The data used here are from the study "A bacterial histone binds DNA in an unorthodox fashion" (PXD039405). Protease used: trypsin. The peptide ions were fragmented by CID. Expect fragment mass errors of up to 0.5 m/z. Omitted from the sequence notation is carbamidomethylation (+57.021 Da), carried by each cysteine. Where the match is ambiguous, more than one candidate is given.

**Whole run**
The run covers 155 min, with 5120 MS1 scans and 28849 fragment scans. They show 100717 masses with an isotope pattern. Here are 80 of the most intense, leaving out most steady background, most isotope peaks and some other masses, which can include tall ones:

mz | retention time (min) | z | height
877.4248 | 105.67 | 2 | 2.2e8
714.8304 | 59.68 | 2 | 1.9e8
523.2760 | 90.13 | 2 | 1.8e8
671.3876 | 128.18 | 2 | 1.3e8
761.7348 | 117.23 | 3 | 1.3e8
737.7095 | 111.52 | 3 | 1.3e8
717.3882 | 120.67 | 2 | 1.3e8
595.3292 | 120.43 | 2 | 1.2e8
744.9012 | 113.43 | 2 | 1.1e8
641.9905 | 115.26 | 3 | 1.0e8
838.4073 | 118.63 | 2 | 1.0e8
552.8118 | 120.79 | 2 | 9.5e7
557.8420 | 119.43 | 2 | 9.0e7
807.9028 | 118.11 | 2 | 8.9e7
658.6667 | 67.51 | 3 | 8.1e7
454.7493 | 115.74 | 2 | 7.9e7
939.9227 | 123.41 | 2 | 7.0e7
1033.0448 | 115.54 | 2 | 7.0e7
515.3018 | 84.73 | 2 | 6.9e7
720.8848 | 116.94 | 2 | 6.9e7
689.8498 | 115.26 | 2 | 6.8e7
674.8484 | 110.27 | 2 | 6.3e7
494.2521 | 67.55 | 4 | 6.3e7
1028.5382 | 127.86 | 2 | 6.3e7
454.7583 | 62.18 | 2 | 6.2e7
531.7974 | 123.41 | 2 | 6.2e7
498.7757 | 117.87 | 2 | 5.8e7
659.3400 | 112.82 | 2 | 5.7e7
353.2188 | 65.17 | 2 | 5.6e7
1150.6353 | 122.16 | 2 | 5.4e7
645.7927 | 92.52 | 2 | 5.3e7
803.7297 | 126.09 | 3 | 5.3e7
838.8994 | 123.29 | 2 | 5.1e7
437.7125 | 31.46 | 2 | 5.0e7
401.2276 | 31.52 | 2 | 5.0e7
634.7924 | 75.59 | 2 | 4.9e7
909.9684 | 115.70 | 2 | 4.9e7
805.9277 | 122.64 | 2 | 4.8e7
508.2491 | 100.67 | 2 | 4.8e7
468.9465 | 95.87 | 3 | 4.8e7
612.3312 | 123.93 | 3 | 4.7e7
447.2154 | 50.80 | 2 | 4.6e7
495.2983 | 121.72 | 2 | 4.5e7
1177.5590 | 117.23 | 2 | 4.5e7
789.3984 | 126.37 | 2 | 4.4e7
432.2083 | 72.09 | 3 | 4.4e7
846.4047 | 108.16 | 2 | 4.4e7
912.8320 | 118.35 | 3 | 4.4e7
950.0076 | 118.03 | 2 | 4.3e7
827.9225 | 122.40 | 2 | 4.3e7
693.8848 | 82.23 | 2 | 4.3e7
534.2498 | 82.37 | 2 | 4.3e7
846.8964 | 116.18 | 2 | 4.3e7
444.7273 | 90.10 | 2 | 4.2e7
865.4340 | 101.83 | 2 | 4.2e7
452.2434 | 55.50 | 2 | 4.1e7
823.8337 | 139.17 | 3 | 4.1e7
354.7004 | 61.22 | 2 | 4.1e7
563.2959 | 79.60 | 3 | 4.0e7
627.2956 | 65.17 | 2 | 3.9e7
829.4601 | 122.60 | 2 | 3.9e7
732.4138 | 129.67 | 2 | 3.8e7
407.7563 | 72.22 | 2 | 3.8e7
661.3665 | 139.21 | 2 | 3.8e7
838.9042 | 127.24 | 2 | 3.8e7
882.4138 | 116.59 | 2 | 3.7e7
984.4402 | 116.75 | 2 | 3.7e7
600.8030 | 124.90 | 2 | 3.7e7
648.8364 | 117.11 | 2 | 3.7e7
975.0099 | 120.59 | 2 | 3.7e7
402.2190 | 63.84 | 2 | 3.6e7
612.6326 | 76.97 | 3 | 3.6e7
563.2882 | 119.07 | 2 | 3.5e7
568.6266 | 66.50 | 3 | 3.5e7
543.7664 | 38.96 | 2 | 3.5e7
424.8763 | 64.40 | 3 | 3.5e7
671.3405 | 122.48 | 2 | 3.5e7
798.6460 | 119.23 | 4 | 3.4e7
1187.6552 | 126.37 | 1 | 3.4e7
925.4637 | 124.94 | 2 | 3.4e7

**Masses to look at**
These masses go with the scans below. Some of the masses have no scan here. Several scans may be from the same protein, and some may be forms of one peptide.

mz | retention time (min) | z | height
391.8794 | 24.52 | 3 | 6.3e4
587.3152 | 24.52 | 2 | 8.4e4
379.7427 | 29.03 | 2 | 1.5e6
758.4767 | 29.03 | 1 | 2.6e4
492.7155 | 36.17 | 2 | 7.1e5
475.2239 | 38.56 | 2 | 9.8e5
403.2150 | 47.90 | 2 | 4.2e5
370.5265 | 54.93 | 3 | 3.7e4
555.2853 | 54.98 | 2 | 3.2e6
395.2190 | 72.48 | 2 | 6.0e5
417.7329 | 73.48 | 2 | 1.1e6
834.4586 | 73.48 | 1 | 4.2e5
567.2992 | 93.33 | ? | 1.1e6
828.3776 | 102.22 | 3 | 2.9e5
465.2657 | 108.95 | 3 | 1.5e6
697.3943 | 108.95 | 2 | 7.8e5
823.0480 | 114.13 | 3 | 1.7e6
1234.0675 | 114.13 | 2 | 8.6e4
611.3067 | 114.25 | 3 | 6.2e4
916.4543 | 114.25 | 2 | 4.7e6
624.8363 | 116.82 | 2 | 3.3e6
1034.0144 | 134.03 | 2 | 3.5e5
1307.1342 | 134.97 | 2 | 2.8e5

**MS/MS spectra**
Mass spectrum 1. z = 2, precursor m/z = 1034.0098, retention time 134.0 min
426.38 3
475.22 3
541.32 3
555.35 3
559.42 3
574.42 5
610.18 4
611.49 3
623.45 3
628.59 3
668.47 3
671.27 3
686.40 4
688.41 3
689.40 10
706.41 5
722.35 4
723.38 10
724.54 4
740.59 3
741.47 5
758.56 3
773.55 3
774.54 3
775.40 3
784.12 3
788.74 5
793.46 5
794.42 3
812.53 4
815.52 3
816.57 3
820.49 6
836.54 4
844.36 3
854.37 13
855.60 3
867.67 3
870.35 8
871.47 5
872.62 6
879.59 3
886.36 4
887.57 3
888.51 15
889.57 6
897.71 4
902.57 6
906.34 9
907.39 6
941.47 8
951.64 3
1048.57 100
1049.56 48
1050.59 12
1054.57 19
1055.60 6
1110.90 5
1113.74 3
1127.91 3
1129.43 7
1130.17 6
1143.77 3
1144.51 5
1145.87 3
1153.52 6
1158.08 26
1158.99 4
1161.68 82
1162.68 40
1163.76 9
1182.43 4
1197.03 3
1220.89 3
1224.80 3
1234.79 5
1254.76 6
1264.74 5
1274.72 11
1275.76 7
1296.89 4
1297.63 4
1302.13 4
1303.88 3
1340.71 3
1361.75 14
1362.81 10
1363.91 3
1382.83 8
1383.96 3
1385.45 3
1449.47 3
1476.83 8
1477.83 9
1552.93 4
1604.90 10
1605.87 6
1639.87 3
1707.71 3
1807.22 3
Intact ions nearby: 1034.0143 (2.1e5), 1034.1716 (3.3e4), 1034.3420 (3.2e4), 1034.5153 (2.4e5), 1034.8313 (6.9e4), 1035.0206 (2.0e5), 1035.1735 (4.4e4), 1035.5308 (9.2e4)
Annotation: 1048.57 y9 | 1161.68 y10 | 1049.56 y9 isotope | 1162.68 y10 isotope | 888.51 b9-H2O | 1361.75 y12 | 1274.72 y11 | 1362.81 y12 isotope | 1604.90 y15 | 689.40 y6 | 1477.83 y13 isotope | 906.34 b9 | 1476.83 y13 | 1275.76 y11 isotope | 1605.87 y15 isotope | 907.39 b9 isotope | 889.57 b9-H2O isotope | 820.49 y7 | 706.41 b7 | 793.46 b8 | 574.42 y5 | 688.41 b7-H2O | 775.40 b8-H2O | 794.42 b8 isotope
Peptide: FSVEGADSILPMMDTLVNK (secure, 99%)

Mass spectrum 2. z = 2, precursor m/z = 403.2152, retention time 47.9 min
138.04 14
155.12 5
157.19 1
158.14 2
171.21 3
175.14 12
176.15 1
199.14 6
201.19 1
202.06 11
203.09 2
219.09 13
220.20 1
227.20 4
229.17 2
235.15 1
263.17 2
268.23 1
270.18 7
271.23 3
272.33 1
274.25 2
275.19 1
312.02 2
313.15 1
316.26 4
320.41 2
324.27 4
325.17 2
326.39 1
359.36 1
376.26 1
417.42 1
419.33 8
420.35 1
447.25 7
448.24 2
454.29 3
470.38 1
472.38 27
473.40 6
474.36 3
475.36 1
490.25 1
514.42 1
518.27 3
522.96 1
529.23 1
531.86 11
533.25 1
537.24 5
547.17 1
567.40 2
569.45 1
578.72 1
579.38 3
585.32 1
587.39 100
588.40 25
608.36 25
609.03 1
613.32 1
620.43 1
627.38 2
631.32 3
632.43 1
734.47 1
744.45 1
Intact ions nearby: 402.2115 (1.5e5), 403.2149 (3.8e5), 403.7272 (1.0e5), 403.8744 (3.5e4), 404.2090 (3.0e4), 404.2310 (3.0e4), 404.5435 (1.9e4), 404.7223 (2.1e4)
Annotation: 587.39 y5 | 472.38 y4 | 588.40 y5 isotope | 219.09 b2 | 175.14 y1 | 202.06 b2-NH3 | 419.33 a4 | 270.18 y2-H2O | 447.25 b4 | 473.40 y4 isotope | 316.26 b3-H2O | 631.32 b6 | 518.27 b5 | 448.24 b4 isotope | 632.43 b6 isotope
Peptide: AM(+15.99)DIALR (outside chance, 35%); else AM(+15.99)DIAIR (outside chance, 35%); else SMDIALR (outside chance, 25%)

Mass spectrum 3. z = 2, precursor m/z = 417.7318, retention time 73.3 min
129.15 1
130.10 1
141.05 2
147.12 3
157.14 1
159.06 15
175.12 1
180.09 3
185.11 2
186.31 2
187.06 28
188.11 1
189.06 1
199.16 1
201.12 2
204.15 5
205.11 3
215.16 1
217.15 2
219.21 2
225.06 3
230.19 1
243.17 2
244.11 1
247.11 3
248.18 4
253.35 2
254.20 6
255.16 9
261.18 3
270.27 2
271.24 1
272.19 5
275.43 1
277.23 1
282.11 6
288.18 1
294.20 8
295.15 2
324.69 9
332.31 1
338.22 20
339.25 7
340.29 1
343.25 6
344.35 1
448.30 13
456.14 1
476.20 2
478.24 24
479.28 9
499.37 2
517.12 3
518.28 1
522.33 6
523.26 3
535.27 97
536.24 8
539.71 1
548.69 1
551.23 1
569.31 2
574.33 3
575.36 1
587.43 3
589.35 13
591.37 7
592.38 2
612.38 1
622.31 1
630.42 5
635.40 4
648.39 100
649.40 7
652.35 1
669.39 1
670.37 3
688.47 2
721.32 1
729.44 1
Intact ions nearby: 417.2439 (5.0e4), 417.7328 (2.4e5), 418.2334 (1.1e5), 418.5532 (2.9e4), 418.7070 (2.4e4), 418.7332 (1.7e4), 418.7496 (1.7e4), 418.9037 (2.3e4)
Annotation: 648.39 y6 | 535.27 y5 | 187.06 b2 | 159.06 a2 | 448.30 y4 | 324.69 y6^2 | 536.24 y5 isotope | 649.40 y6 isotope | 343.25 y3-H2O | 282.11 b3-H2O | 272.19 a3 | 630.42 y6-H2O | 248.18 y2 | 670.37 b7-H2O | 587.43 b6 | 147.12 y1 | 688.47 b7
Peptide: DALSSLTK (secure, 99%)

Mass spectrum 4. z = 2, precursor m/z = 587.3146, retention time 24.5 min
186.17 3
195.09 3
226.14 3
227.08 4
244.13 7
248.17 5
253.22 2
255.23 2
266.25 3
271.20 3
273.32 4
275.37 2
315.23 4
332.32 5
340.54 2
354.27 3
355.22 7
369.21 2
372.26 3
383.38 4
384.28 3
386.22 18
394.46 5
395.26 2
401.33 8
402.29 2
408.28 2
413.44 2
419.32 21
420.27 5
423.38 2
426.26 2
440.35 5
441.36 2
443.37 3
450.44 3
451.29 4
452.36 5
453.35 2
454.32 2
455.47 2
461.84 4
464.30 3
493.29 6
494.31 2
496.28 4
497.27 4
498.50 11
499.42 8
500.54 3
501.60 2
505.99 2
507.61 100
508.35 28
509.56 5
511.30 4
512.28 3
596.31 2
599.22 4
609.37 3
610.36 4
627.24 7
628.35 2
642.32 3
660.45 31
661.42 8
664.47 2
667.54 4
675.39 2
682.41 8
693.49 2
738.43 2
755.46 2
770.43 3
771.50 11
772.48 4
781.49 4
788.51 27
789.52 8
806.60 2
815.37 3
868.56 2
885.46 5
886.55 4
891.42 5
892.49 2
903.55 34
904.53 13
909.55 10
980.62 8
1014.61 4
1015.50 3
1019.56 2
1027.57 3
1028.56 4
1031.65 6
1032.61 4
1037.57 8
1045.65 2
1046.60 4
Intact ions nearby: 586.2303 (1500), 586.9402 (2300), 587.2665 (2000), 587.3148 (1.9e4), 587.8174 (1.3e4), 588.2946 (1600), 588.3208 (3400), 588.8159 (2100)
Annotation: 507.61 y10-H2O^2 | 903.55 y9 | 660.45 y7 | 788.51 y8 | 419.32 y4 | 386.22 b4 | 904.53 y9 isotope | 771.50 y8-NH3 | 789.52 y8 isotope | 661.42 y7 isotope | 401.33 y4-H2O | 1031.65 y10 | 332.32 y3 | 420.27 y4 isotope | 496.28 b5-H2O | 497.27 b5-NH3 | 772.48 y8-NH3 isotope | 315.23 y3-NH3 | 1032.61 y10 isotope | 610.36 b6-NH3 | 1014.61 y10-NH3 | 271.20 b3 | 1027.57 b11 | 1015.50 y10-NH3 isotope | 609.37 b6-H2O | 755.46 b8 | 369.21 b4-NH3 | 253.22 b3-H2O | 738.43 b8-NH3
Peptide: AAQDQIGASGKK (secure, 99%)

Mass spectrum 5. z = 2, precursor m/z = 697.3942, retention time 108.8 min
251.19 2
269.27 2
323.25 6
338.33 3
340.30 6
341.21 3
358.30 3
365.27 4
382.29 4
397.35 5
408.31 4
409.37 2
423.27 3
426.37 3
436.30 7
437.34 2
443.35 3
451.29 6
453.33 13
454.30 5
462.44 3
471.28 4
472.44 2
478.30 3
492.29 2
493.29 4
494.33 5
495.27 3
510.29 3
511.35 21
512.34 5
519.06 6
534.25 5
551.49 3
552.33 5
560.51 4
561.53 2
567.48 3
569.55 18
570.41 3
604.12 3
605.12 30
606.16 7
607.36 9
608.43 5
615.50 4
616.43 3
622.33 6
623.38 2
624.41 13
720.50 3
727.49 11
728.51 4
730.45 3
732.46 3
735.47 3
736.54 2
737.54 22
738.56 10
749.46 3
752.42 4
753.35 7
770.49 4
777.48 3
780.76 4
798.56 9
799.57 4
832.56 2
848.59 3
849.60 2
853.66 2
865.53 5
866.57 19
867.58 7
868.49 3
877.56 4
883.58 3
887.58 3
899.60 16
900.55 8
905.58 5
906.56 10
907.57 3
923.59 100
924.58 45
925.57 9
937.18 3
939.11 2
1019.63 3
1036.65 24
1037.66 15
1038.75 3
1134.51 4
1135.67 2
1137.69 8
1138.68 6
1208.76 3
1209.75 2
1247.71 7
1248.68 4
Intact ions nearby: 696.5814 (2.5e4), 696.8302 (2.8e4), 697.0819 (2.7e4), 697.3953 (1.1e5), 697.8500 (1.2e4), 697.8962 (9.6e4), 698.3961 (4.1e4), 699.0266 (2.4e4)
Annotation: 923.59 y8 | 924.58 y8 isotope | 605.12 y11^2 | 1036.65 y9 | 737.54 y6 | 511.35 y4 | 866.57 y7 | 569.55 y10^2 | 1037.66 y9 isotope | 624.41 y5 | 453.33 b5-H2O | 906.56 y8-NH3 | 738.56 y6 isotope | 607.36 y5-NH3 | 1137.69 y10 | 867.58 y7 isotope | 1247.71 b12 | 340.30 b4-H2O | 1138.68 y10 isotope | 512.34 y4 isotope | 494.33 y4-NH3 | 397.35 y3 | 905.58 y8-H2O | 865.53 b9-H2O | 493.29 y4-H2O | 752.42 b8-H2O | 770.49 b8 | 1248.68 b12 isotope | 471.28 b5 | 848.59 y7-H2O | 443.35 a5 | 358.30 b4 | 1019.63 y9-NH3 | 907.57 y8-NH3 isotope | 720.50 y6-NH3 | 1208.76 y11 | 883.58 b9 | 510.29 b6-H2O | 1209.75 y11 isotope
Peptide: ANATLGEIINHLK (secure, 99%)

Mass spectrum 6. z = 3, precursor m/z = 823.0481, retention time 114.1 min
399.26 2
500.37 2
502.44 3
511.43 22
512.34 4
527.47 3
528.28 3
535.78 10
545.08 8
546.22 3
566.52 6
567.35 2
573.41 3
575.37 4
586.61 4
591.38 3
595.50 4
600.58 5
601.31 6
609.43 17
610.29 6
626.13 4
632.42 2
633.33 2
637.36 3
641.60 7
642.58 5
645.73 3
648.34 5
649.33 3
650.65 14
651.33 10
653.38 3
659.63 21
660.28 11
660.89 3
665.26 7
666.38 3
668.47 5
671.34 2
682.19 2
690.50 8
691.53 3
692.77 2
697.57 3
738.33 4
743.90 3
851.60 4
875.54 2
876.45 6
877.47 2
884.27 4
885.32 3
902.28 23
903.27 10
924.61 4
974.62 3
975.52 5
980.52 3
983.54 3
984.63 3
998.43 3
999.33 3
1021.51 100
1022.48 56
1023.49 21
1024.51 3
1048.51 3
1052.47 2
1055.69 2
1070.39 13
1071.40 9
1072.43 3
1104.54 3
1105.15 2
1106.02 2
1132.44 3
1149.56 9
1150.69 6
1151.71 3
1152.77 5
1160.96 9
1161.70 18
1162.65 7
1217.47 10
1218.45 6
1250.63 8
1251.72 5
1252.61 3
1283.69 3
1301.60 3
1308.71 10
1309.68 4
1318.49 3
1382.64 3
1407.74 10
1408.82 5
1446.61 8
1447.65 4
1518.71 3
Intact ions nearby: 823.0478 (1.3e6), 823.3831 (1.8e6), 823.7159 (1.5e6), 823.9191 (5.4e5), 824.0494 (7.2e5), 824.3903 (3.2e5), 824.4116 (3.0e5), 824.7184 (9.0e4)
Annotation: 1021.51 y8 | 1022.48 y8 isotope | 902.28 b8 | 511.43 y8^2 | 659.63 b12^2 | 609.43 b11^2 | 650.65 b12-H2O^2 | 1070.39 b10 | 1217.47 b11 | 903.27 b8 isotope | 535.78 b10^2 | 1071.40 b10 isotope | 1149.56 y9 | 1160.96 b20^2 | 1250.63 y10 | 1446.61 b13 | 1150.69 y9 isotope | 1218.45 b11 isotope | 601.31 b5 | 1251.72 y10 isotope | 648.34 y5-NH3 | 1447.65 b13 isotope | 884.27 b8-H2O | 999.33 b9 | 1104.54 b19^2 | 998.43 y17^2 | 1318.49 b12
Peptide: YGHNEGDEPAFTQPQMYELIK (secure, 99%)

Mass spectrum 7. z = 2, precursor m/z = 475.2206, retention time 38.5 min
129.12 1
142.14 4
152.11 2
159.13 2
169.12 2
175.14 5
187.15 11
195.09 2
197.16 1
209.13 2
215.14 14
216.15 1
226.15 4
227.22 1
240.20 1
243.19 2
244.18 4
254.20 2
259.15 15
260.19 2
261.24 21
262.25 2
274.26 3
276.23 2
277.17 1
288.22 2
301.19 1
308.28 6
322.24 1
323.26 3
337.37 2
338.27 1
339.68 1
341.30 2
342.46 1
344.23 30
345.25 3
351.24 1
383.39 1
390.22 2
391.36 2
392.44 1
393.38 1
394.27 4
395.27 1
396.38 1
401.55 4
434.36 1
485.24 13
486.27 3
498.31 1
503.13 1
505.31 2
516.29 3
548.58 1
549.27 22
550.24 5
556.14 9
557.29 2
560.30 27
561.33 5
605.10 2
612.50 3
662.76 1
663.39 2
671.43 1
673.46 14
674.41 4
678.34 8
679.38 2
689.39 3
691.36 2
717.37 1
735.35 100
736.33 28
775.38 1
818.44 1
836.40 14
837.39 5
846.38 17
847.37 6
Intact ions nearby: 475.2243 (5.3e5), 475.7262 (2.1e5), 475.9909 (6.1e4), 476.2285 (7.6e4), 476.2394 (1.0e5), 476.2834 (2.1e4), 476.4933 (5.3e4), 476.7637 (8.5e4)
Annotation: 735.35 y6 | 736.33 y6 isotope | 549.27 y4 | 215.14 b2 | 836.40 y7 | 187.15 a2 | 678.34 y5 | 550.24 y4 isotope | 175.14 y1 | 837.39 y7 isotope | 244.18 a3 | 274.26 y2 | 516.29 b5 | 254.20 b3-H2O | 679.38 y5 isotope
Peptide: LTGEDCVR (probable, 90%)

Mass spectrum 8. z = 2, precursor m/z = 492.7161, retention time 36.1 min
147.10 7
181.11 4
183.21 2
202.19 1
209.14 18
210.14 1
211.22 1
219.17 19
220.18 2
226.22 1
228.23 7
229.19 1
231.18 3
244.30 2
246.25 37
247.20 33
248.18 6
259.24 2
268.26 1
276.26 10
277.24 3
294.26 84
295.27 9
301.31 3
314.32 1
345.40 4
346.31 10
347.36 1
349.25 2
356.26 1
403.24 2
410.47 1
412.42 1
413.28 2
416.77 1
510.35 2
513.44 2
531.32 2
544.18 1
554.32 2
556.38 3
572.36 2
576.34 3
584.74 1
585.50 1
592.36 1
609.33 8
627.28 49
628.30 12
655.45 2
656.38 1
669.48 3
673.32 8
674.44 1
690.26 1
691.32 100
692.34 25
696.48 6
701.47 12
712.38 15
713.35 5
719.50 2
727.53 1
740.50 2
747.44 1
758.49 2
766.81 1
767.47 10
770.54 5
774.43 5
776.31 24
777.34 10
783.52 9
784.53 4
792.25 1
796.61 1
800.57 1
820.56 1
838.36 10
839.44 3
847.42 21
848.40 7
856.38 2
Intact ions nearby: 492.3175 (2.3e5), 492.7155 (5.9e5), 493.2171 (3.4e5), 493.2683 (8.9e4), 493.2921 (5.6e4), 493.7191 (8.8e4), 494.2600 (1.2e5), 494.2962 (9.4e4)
Annotation: 691.32 b6 | 294.26 y2 | 692.34 b6 isotope | 776.31 y6 | 847.42 y7 | 209.14 b2 | 777.34 y6 isotope | 346.31 b6^2 | 276.26 y2-H2O | 838.36 b7 | 673.32 b6-H2O | 147.10 y1 | 848.40 y7 isotope | 181.11 a2 | 576.34 b5 | 839.44 b7 isotope | 413.28 b4 | 674.44 b6-H2O isotope
Peptide: HAGM(+15.99)YDFK (secure, 99%)

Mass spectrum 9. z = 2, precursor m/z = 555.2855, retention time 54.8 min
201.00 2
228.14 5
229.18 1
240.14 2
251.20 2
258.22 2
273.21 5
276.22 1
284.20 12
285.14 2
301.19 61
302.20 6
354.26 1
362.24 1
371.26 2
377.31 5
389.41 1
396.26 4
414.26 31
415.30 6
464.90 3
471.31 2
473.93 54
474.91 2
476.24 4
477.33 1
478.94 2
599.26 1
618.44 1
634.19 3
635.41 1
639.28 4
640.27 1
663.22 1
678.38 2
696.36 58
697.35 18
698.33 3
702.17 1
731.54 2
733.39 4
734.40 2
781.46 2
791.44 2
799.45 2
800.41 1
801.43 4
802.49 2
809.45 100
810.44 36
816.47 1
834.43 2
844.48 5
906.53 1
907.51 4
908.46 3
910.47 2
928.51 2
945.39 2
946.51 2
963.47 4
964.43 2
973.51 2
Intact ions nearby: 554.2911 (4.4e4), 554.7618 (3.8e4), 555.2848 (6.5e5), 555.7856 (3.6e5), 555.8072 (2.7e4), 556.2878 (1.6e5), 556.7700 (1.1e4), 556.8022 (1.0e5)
Annotation: 809.45 y7 | 301.19 b2 | 696.36 y6 | 473.93 y8^2 | 810.44 y7 isotope | 414.26 b3 | 697.35 y6 isotope | 284.20 b2-NH3 | 415.30 b3 isotope | 273.21 a2 | 377.31 y3 | 963.47 b8 | 639.28 y5 | 733.39 b6 | 396.26 b3-H2O | 476.24 y4 | 634.19 b5 | 791.44 y7-H2O | 258.22 y2-H2O | 928.51 y8-H2O | 946.51 y8 | 834.43 b7 | 964.43 b8 isotope | 734.40 b6 isotope | 477.33 y4 isotope | 640.27 y5 isotope
Peptide: YHLGYVTEK (secure, 99%)

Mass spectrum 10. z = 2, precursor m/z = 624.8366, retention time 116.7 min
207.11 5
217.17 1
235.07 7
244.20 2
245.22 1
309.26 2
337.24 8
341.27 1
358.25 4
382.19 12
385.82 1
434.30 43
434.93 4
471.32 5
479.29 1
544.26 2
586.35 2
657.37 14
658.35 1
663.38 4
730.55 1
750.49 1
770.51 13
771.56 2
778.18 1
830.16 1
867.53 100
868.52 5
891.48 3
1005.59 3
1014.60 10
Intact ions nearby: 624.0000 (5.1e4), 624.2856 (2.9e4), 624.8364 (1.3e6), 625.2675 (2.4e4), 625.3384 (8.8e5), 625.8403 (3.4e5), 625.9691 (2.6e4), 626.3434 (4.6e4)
Annotation: 867.53 y8 | 434.30 y8^2 | 657.37 y6 | 770.51 y7 | 382.19 b3 | 1014.60 y9 | 235.07 b2 | 207.11 a2 | 868.52 y8 isotope | 471.32 y4 | 663.38 b6 | 358.25 y3 | 1005.59 b9 | 891.48 b8 | 586.35 y5 | 244.20 y2 | 771.56 y7 isotope | 217.17 b2-H2O | 658.35 y6 isotope | 479.29 b4
Peptide: AYFPLADLNPK (secure, 99%)

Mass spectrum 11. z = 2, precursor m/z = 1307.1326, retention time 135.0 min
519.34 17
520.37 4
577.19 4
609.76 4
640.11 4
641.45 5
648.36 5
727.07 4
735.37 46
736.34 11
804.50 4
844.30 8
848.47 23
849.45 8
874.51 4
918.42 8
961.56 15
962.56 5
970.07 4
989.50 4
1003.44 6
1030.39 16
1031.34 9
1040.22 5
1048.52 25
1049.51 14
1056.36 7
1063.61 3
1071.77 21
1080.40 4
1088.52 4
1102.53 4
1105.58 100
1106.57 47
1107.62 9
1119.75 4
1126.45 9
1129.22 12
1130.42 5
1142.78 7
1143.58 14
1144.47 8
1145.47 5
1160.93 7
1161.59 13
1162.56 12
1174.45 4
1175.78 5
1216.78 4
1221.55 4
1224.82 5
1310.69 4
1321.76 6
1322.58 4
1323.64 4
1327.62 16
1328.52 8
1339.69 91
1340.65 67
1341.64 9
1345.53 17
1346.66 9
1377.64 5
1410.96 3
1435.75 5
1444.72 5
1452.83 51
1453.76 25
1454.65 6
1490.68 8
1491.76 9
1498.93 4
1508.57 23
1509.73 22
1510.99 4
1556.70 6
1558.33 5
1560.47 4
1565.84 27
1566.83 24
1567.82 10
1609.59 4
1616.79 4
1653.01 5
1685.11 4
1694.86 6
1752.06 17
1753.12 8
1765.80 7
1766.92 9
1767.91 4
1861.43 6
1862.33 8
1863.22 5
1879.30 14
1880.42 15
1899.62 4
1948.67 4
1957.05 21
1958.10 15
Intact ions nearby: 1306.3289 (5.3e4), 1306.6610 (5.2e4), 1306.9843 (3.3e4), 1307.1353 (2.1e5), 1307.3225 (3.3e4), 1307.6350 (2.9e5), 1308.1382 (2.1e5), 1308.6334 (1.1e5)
Annotation: 1105.58 y11 | 1339.69 y13 | 1340.65 y13 isotope | 1452.83 y14 | 1106.57 y11 isotope | 735.37 y7 | 1565.84 y15 | 1453.76 y14 isotope | 1048.52 b9 or y10 | 1566.83 y15 isotope | 848.47 y8 | 1508.57 b13 | 1509.73 b13 isotope | 1071.77 y20^2 | 519.34 y5 | 1345.53 b12 | 1752.06 y17 | 1030.39 b9-H2O | 1327.62 b12-H2O | 961.56 y9 | 1143.58 b10-H2O | 1161.59 b10 | 1129.22 y21^2 | 1162.56 b10 isotope | 736.34 y7 isotope | 1491.76 b13-NH3 | 1346.66 b12 isotope | 1766.92 b16 isotope | 1753.12 y17 isotope | 1328.52 b12-H2O isotope | 849.45 y8 isotope | 844.30 b7-H2O | 1490.68 b13-H2O | 1765.80 b16 | 1694.86 y16 | 1321.76 y13-H2O | 648.36 y6 | 1435.75 y14-NH3 | 962.56 y9 isotope | 727.07 y14^2 | 1322.58 y13-H2O isotope | 1088.52 y11-NH3 | 520.37 y5 isotope
Peptide: ENIDWGM(+15.99)GELLAYGSLLSEGTSVR (secure, 99%)

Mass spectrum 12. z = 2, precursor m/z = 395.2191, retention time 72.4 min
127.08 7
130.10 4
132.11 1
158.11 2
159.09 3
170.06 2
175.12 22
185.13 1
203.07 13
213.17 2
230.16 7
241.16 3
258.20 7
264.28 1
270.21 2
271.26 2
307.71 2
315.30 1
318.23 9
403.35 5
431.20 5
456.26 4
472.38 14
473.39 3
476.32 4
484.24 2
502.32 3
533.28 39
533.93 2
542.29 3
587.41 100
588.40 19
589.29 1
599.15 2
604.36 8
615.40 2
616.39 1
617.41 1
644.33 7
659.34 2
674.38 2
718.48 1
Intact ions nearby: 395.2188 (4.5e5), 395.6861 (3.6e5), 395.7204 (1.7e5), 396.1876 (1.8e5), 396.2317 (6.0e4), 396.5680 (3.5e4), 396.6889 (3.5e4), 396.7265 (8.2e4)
Annotation: 587.41 y5 | 175.12 a2 or y1 | 588.40 y5 isotope | 472.38 y4 | 203.07 b2 | 318.23 b3 | 431.20 b4 | 403.35 a4 | 502.32 b5 | 473.39 y4 isotope | 615.40 b6
Peptide: AMDIALR (uncertain, 50%); else AMDIAIR (uncertain, 50%)
The I/L forms fit the peaks equally well.

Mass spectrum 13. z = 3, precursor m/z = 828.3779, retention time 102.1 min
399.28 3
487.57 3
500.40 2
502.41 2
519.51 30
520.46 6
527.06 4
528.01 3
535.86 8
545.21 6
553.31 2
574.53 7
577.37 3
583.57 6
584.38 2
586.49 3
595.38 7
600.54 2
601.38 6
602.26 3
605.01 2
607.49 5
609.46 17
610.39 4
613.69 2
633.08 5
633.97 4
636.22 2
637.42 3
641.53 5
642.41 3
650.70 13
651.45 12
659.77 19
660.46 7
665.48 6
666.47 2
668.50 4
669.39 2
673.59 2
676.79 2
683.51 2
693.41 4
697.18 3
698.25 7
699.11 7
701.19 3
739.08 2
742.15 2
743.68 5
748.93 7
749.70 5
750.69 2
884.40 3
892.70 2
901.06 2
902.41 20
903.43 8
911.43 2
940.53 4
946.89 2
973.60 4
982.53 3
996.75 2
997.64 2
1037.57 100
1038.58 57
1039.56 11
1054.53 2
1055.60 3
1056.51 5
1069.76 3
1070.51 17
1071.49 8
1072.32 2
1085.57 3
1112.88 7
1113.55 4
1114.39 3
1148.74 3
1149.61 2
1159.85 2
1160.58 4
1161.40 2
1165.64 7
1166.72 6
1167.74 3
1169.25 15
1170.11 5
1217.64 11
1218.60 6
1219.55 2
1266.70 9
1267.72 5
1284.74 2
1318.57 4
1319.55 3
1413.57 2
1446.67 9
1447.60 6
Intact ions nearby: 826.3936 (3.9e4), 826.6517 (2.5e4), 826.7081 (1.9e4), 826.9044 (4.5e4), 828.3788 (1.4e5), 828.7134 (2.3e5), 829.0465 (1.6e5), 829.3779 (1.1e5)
Relative to scan 6, this peptide measures about 15.99 Da heavier. Shared peaks include scan 6's b8, b10, b10^2, b11, b11^2, b12, b12^2 and b13. Shifted by that mass, divided by the ion's charge: that scan's b20^2 to 1169.25, y8 to 1037.57, y8^2 to 519.51, y9 to 1165.64, y10 to 1266.70.
Annotation: 1037.57 y8 | 1038.58 y8 isotope | 519.51 y8^2 | 902.41 b8 | 659.77 b12^2 | 1070.51 b10 | 609.46 b11^2 | 1169.25 b20^2 | 650.70 b12-H2O^2 | 1217.64 b11 | 1446.67 b13 | 1266.70 y10 | 1071.49 b10 isotope | 535.86 b10^2 | 903.43 b8 isotope | 1165.64 y9 | 1218.60 b11 isotope | 1447.60 b13 isotope | 601.38 b5 | 665.48 y5 | 1166.72 y9 isotope | 1267.72 y10 isotope | 1318.57 b12 | 940.53 y7 | 1319.55 b12 isotope | 602.26 b5 isotope | 884.40 b8-H2O | 666.47 y5 isotope | 502.41 y4
Peptide: YGHNEGDEPAFTQPQM(+15.99)YELIK (secure, 99%)

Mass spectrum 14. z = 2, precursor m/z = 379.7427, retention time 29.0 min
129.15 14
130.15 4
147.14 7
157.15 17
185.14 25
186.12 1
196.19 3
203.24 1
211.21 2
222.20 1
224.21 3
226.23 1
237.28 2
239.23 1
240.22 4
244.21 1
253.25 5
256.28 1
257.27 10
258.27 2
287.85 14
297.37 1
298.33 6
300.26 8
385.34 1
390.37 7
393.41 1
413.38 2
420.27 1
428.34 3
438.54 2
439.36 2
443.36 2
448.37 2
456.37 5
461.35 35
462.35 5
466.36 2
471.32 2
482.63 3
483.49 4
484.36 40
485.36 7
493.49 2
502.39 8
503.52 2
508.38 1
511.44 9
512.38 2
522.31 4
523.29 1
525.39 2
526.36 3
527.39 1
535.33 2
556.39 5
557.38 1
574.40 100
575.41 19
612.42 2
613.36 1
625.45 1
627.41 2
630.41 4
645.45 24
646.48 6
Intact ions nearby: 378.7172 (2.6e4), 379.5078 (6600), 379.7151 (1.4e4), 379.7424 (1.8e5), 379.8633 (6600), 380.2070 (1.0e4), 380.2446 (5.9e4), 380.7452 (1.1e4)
Annotation: 574.40 y5 | 484.36 b5 | 461.35 y4 | 185.14 b2 | 645.45 y6 | 575.41 y5 isotope | 157.15 a2 | 287.85 y5^2 | 129.15 y1-H2O | 257.27 y2-H2O | 147.14 y1 | 390.37 y3 | 485.36 b5 isotope | 298.33 b3 | 646.48 y6 isotope | 556.39 y5-H2O | 456.37 a5 | 462.35 y4 isotope | 612.42 b6 | 466.36 b5-H2O | 443.36 y4-H2O | 613.36 b6 isotope
Peptide: LALADKK (secure, 99%)

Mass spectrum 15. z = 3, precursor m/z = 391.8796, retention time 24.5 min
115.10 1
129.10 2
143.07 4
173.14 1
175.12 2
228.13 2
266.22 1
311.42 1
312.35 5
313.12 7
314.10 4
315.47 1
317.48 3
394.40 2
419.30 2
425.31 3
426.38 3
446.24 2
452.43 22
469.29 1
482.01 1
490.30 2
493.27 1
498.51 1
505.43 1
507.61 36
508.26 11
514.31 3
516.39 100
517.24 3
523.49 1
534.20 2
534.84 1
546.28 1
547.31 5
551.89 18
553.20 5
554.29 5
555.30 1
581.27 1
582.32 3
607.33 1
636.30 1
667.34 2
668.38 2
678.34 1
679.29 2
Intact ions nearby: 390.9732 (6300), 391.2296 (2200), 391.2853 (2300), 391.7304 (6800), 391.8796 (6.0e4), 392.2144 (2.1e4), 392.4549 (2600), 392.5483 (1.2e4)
Annotation: 516.39 y10^2 | 452.43 y9^2 | 551.89 y11^2 | 508.26 y10-NH3^2 | 547.31 y6 | 143.07 b2 | 419.30 y4
Peptide: AAQDQIGASGKK (secure, 99%)

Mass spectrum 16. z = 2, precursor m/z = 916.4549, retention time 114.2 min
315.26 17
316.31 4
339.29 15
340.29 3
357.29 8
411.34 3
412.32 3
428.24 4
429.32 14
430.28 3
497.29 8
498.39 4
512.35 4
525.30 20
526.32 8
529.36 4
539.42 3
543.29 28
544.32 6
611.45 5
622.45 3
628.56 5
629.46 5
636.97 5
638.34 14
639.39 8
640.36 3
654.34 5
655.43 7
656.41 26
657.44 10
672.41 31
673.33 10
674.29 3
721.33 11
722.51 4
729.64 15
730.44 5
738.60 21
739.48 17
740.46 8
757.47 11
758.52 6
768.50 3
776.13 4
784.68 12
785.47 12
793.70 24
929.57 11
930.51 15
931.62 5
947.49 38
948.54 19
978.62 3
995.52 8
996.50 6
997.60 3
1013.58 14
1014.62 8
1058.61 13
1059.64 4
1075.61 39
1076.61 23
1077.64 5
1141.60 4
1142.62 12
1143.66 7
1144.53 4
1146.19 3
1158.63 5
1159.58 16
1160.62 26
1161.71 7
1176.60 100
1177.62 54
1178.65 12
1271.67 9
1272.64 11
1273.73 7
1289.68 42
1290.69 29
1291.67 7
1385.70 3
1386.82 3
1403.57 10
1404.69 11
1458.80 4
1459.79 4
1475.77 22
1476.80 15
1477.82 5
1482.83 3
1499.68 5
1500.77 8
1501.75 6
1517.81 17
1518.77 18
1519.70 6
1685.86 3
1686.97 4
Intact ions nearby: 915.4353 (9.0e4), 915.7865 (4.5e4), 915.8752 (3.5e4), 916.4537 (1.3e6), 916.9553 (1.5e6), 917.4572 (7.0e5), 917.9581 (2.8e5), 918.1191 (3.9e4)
Annotation: 1176.60 y10 | 1177.62 y10 isotope | 1289.68 y11 | 1075.61 y9 | 947.49 y8 | 672.41 y6 | 1290.69 y11 isotope | 543.29 y5 or b4 | 656.41 b5 | 1160.62 b9 | 1076.61 y9 isotope | 1475.77 y12 | 738.60 y12^2 | 525.30 b4-H2O or y5-H2O | 948.54 y8 isotope | 1518.77 b12 isotope | 1517.81 b12 | 315.26 y3 | 1159.58 y10-NH3 | 930.51 y8-NH3 | 1476.80 y12 isotope | 339.29 b3-H2O | 638.34 b5-H2O | 1013.58 b8 | 429.32 y4 | 1058.61 y9-NH3 | 1142.62 b9-H2O | 757.47 b6 | 1272.64 b10-NH3 or y11-NH3 | 929.57 y8-H2O | 657.44 b5 isotope | 1403.57 b11 | 673.33 y6 isotope | 1271.67 b10-H2O or y11-H2O | 995.52 b8-H2O | 1500.77 b12-NH3 | 1014.62 b8 isotope | 357.29 b3 | 655.43 y6-NH3 | 1161.71 b9 isotope | 758.52 b6 isotope | 1501.75 b12-NH3 isotope | 1499.68 b12-H2O | 654.34 y6-H2O | 1158.63 y10-H2O | 931.62 y8-NH3 isotope | 1059.64 y9-NH3 isotope | 1458.80 y12-NH3 | 1459.79 y12-NH3 isotope | 411.34 y4-H2O | 430.28 y4 isotope | 1385.70 b11-H2O
Peptide: EVQWLTQQFENNPAK (secure, 99%)

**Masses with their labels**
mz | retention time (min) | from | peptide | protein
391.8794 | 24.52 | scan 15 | AAQDQIGASGKK | sucA
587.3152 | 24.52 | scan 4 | AAQDQIGASGKK | sucA
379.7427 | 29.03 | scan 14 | LALADKK | sucA
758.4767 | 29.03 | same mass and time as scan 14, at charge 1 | LALADKK | sucA
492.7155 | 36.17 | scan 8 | HAGM(+15.99)YDFK | sucA
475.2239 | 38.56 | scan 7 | LTGEDCVR | sucA
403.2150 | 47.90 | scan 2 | AM(+15.99)DIALR (only a guess) | sucA, if the peptide is right
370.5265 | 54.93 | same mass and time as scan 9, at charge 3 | YHLGYVTEK | sucA
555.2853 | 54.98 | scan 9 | YHLGYVTEK | sucA
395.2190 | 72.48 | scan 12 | AMDIALR (I or L uncertain) | sucA
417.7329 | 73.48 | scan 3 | DALSSLTK | sucA
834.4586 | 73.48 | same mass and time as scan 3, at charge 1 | DALSSLTK | sucA
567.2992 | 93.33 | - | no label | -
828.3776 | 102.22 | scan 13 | YGHNEGDEPAFTQPQM(+15.99)YELIK | sucA
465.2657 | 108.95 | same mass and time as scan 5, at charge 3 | ANATLGEIINHLK | sucA
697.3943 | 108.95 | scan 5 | ANATLGEIINHLK | sucA
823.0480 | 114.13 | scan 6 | YGHNEGDEPAFTQPQMYELIK | sucA
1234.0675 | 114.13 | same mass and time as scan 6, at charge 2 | YGHNEGDEPAFTQPQMYELIK | sucA
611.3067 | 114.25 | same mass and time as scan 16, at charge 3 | EVQWLTQQFENNPAK | sucA
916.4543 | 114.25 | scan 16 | EVQWLTQQFENNPAK | sucA
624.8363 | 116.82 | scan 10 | AYFPLADLNPK | sucA
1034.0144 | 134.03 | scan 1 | FSVEGADSILPMMDTLVNK | sucA
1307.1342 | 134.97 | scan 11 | ENIDWGM(+15.99)GELLAYGSLLSEGTSVR | sucA

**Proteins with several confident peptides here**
- Scans 1, 3, 4, 5, 6, 7, 8, 9, 10, 11, 12, 13, 14, 15 and 16: 13 peptides of oxoglutarate dehydrogenase (succinyl-transferring) (sucA, Q6MJP2). These scans cover residues 110-122, 140-169, 187-205, 261-269, 300-311, 396-402, 421-441, 558-589, 596-603 and 607-617 of its 901 residues. Scan 2 may belong here too.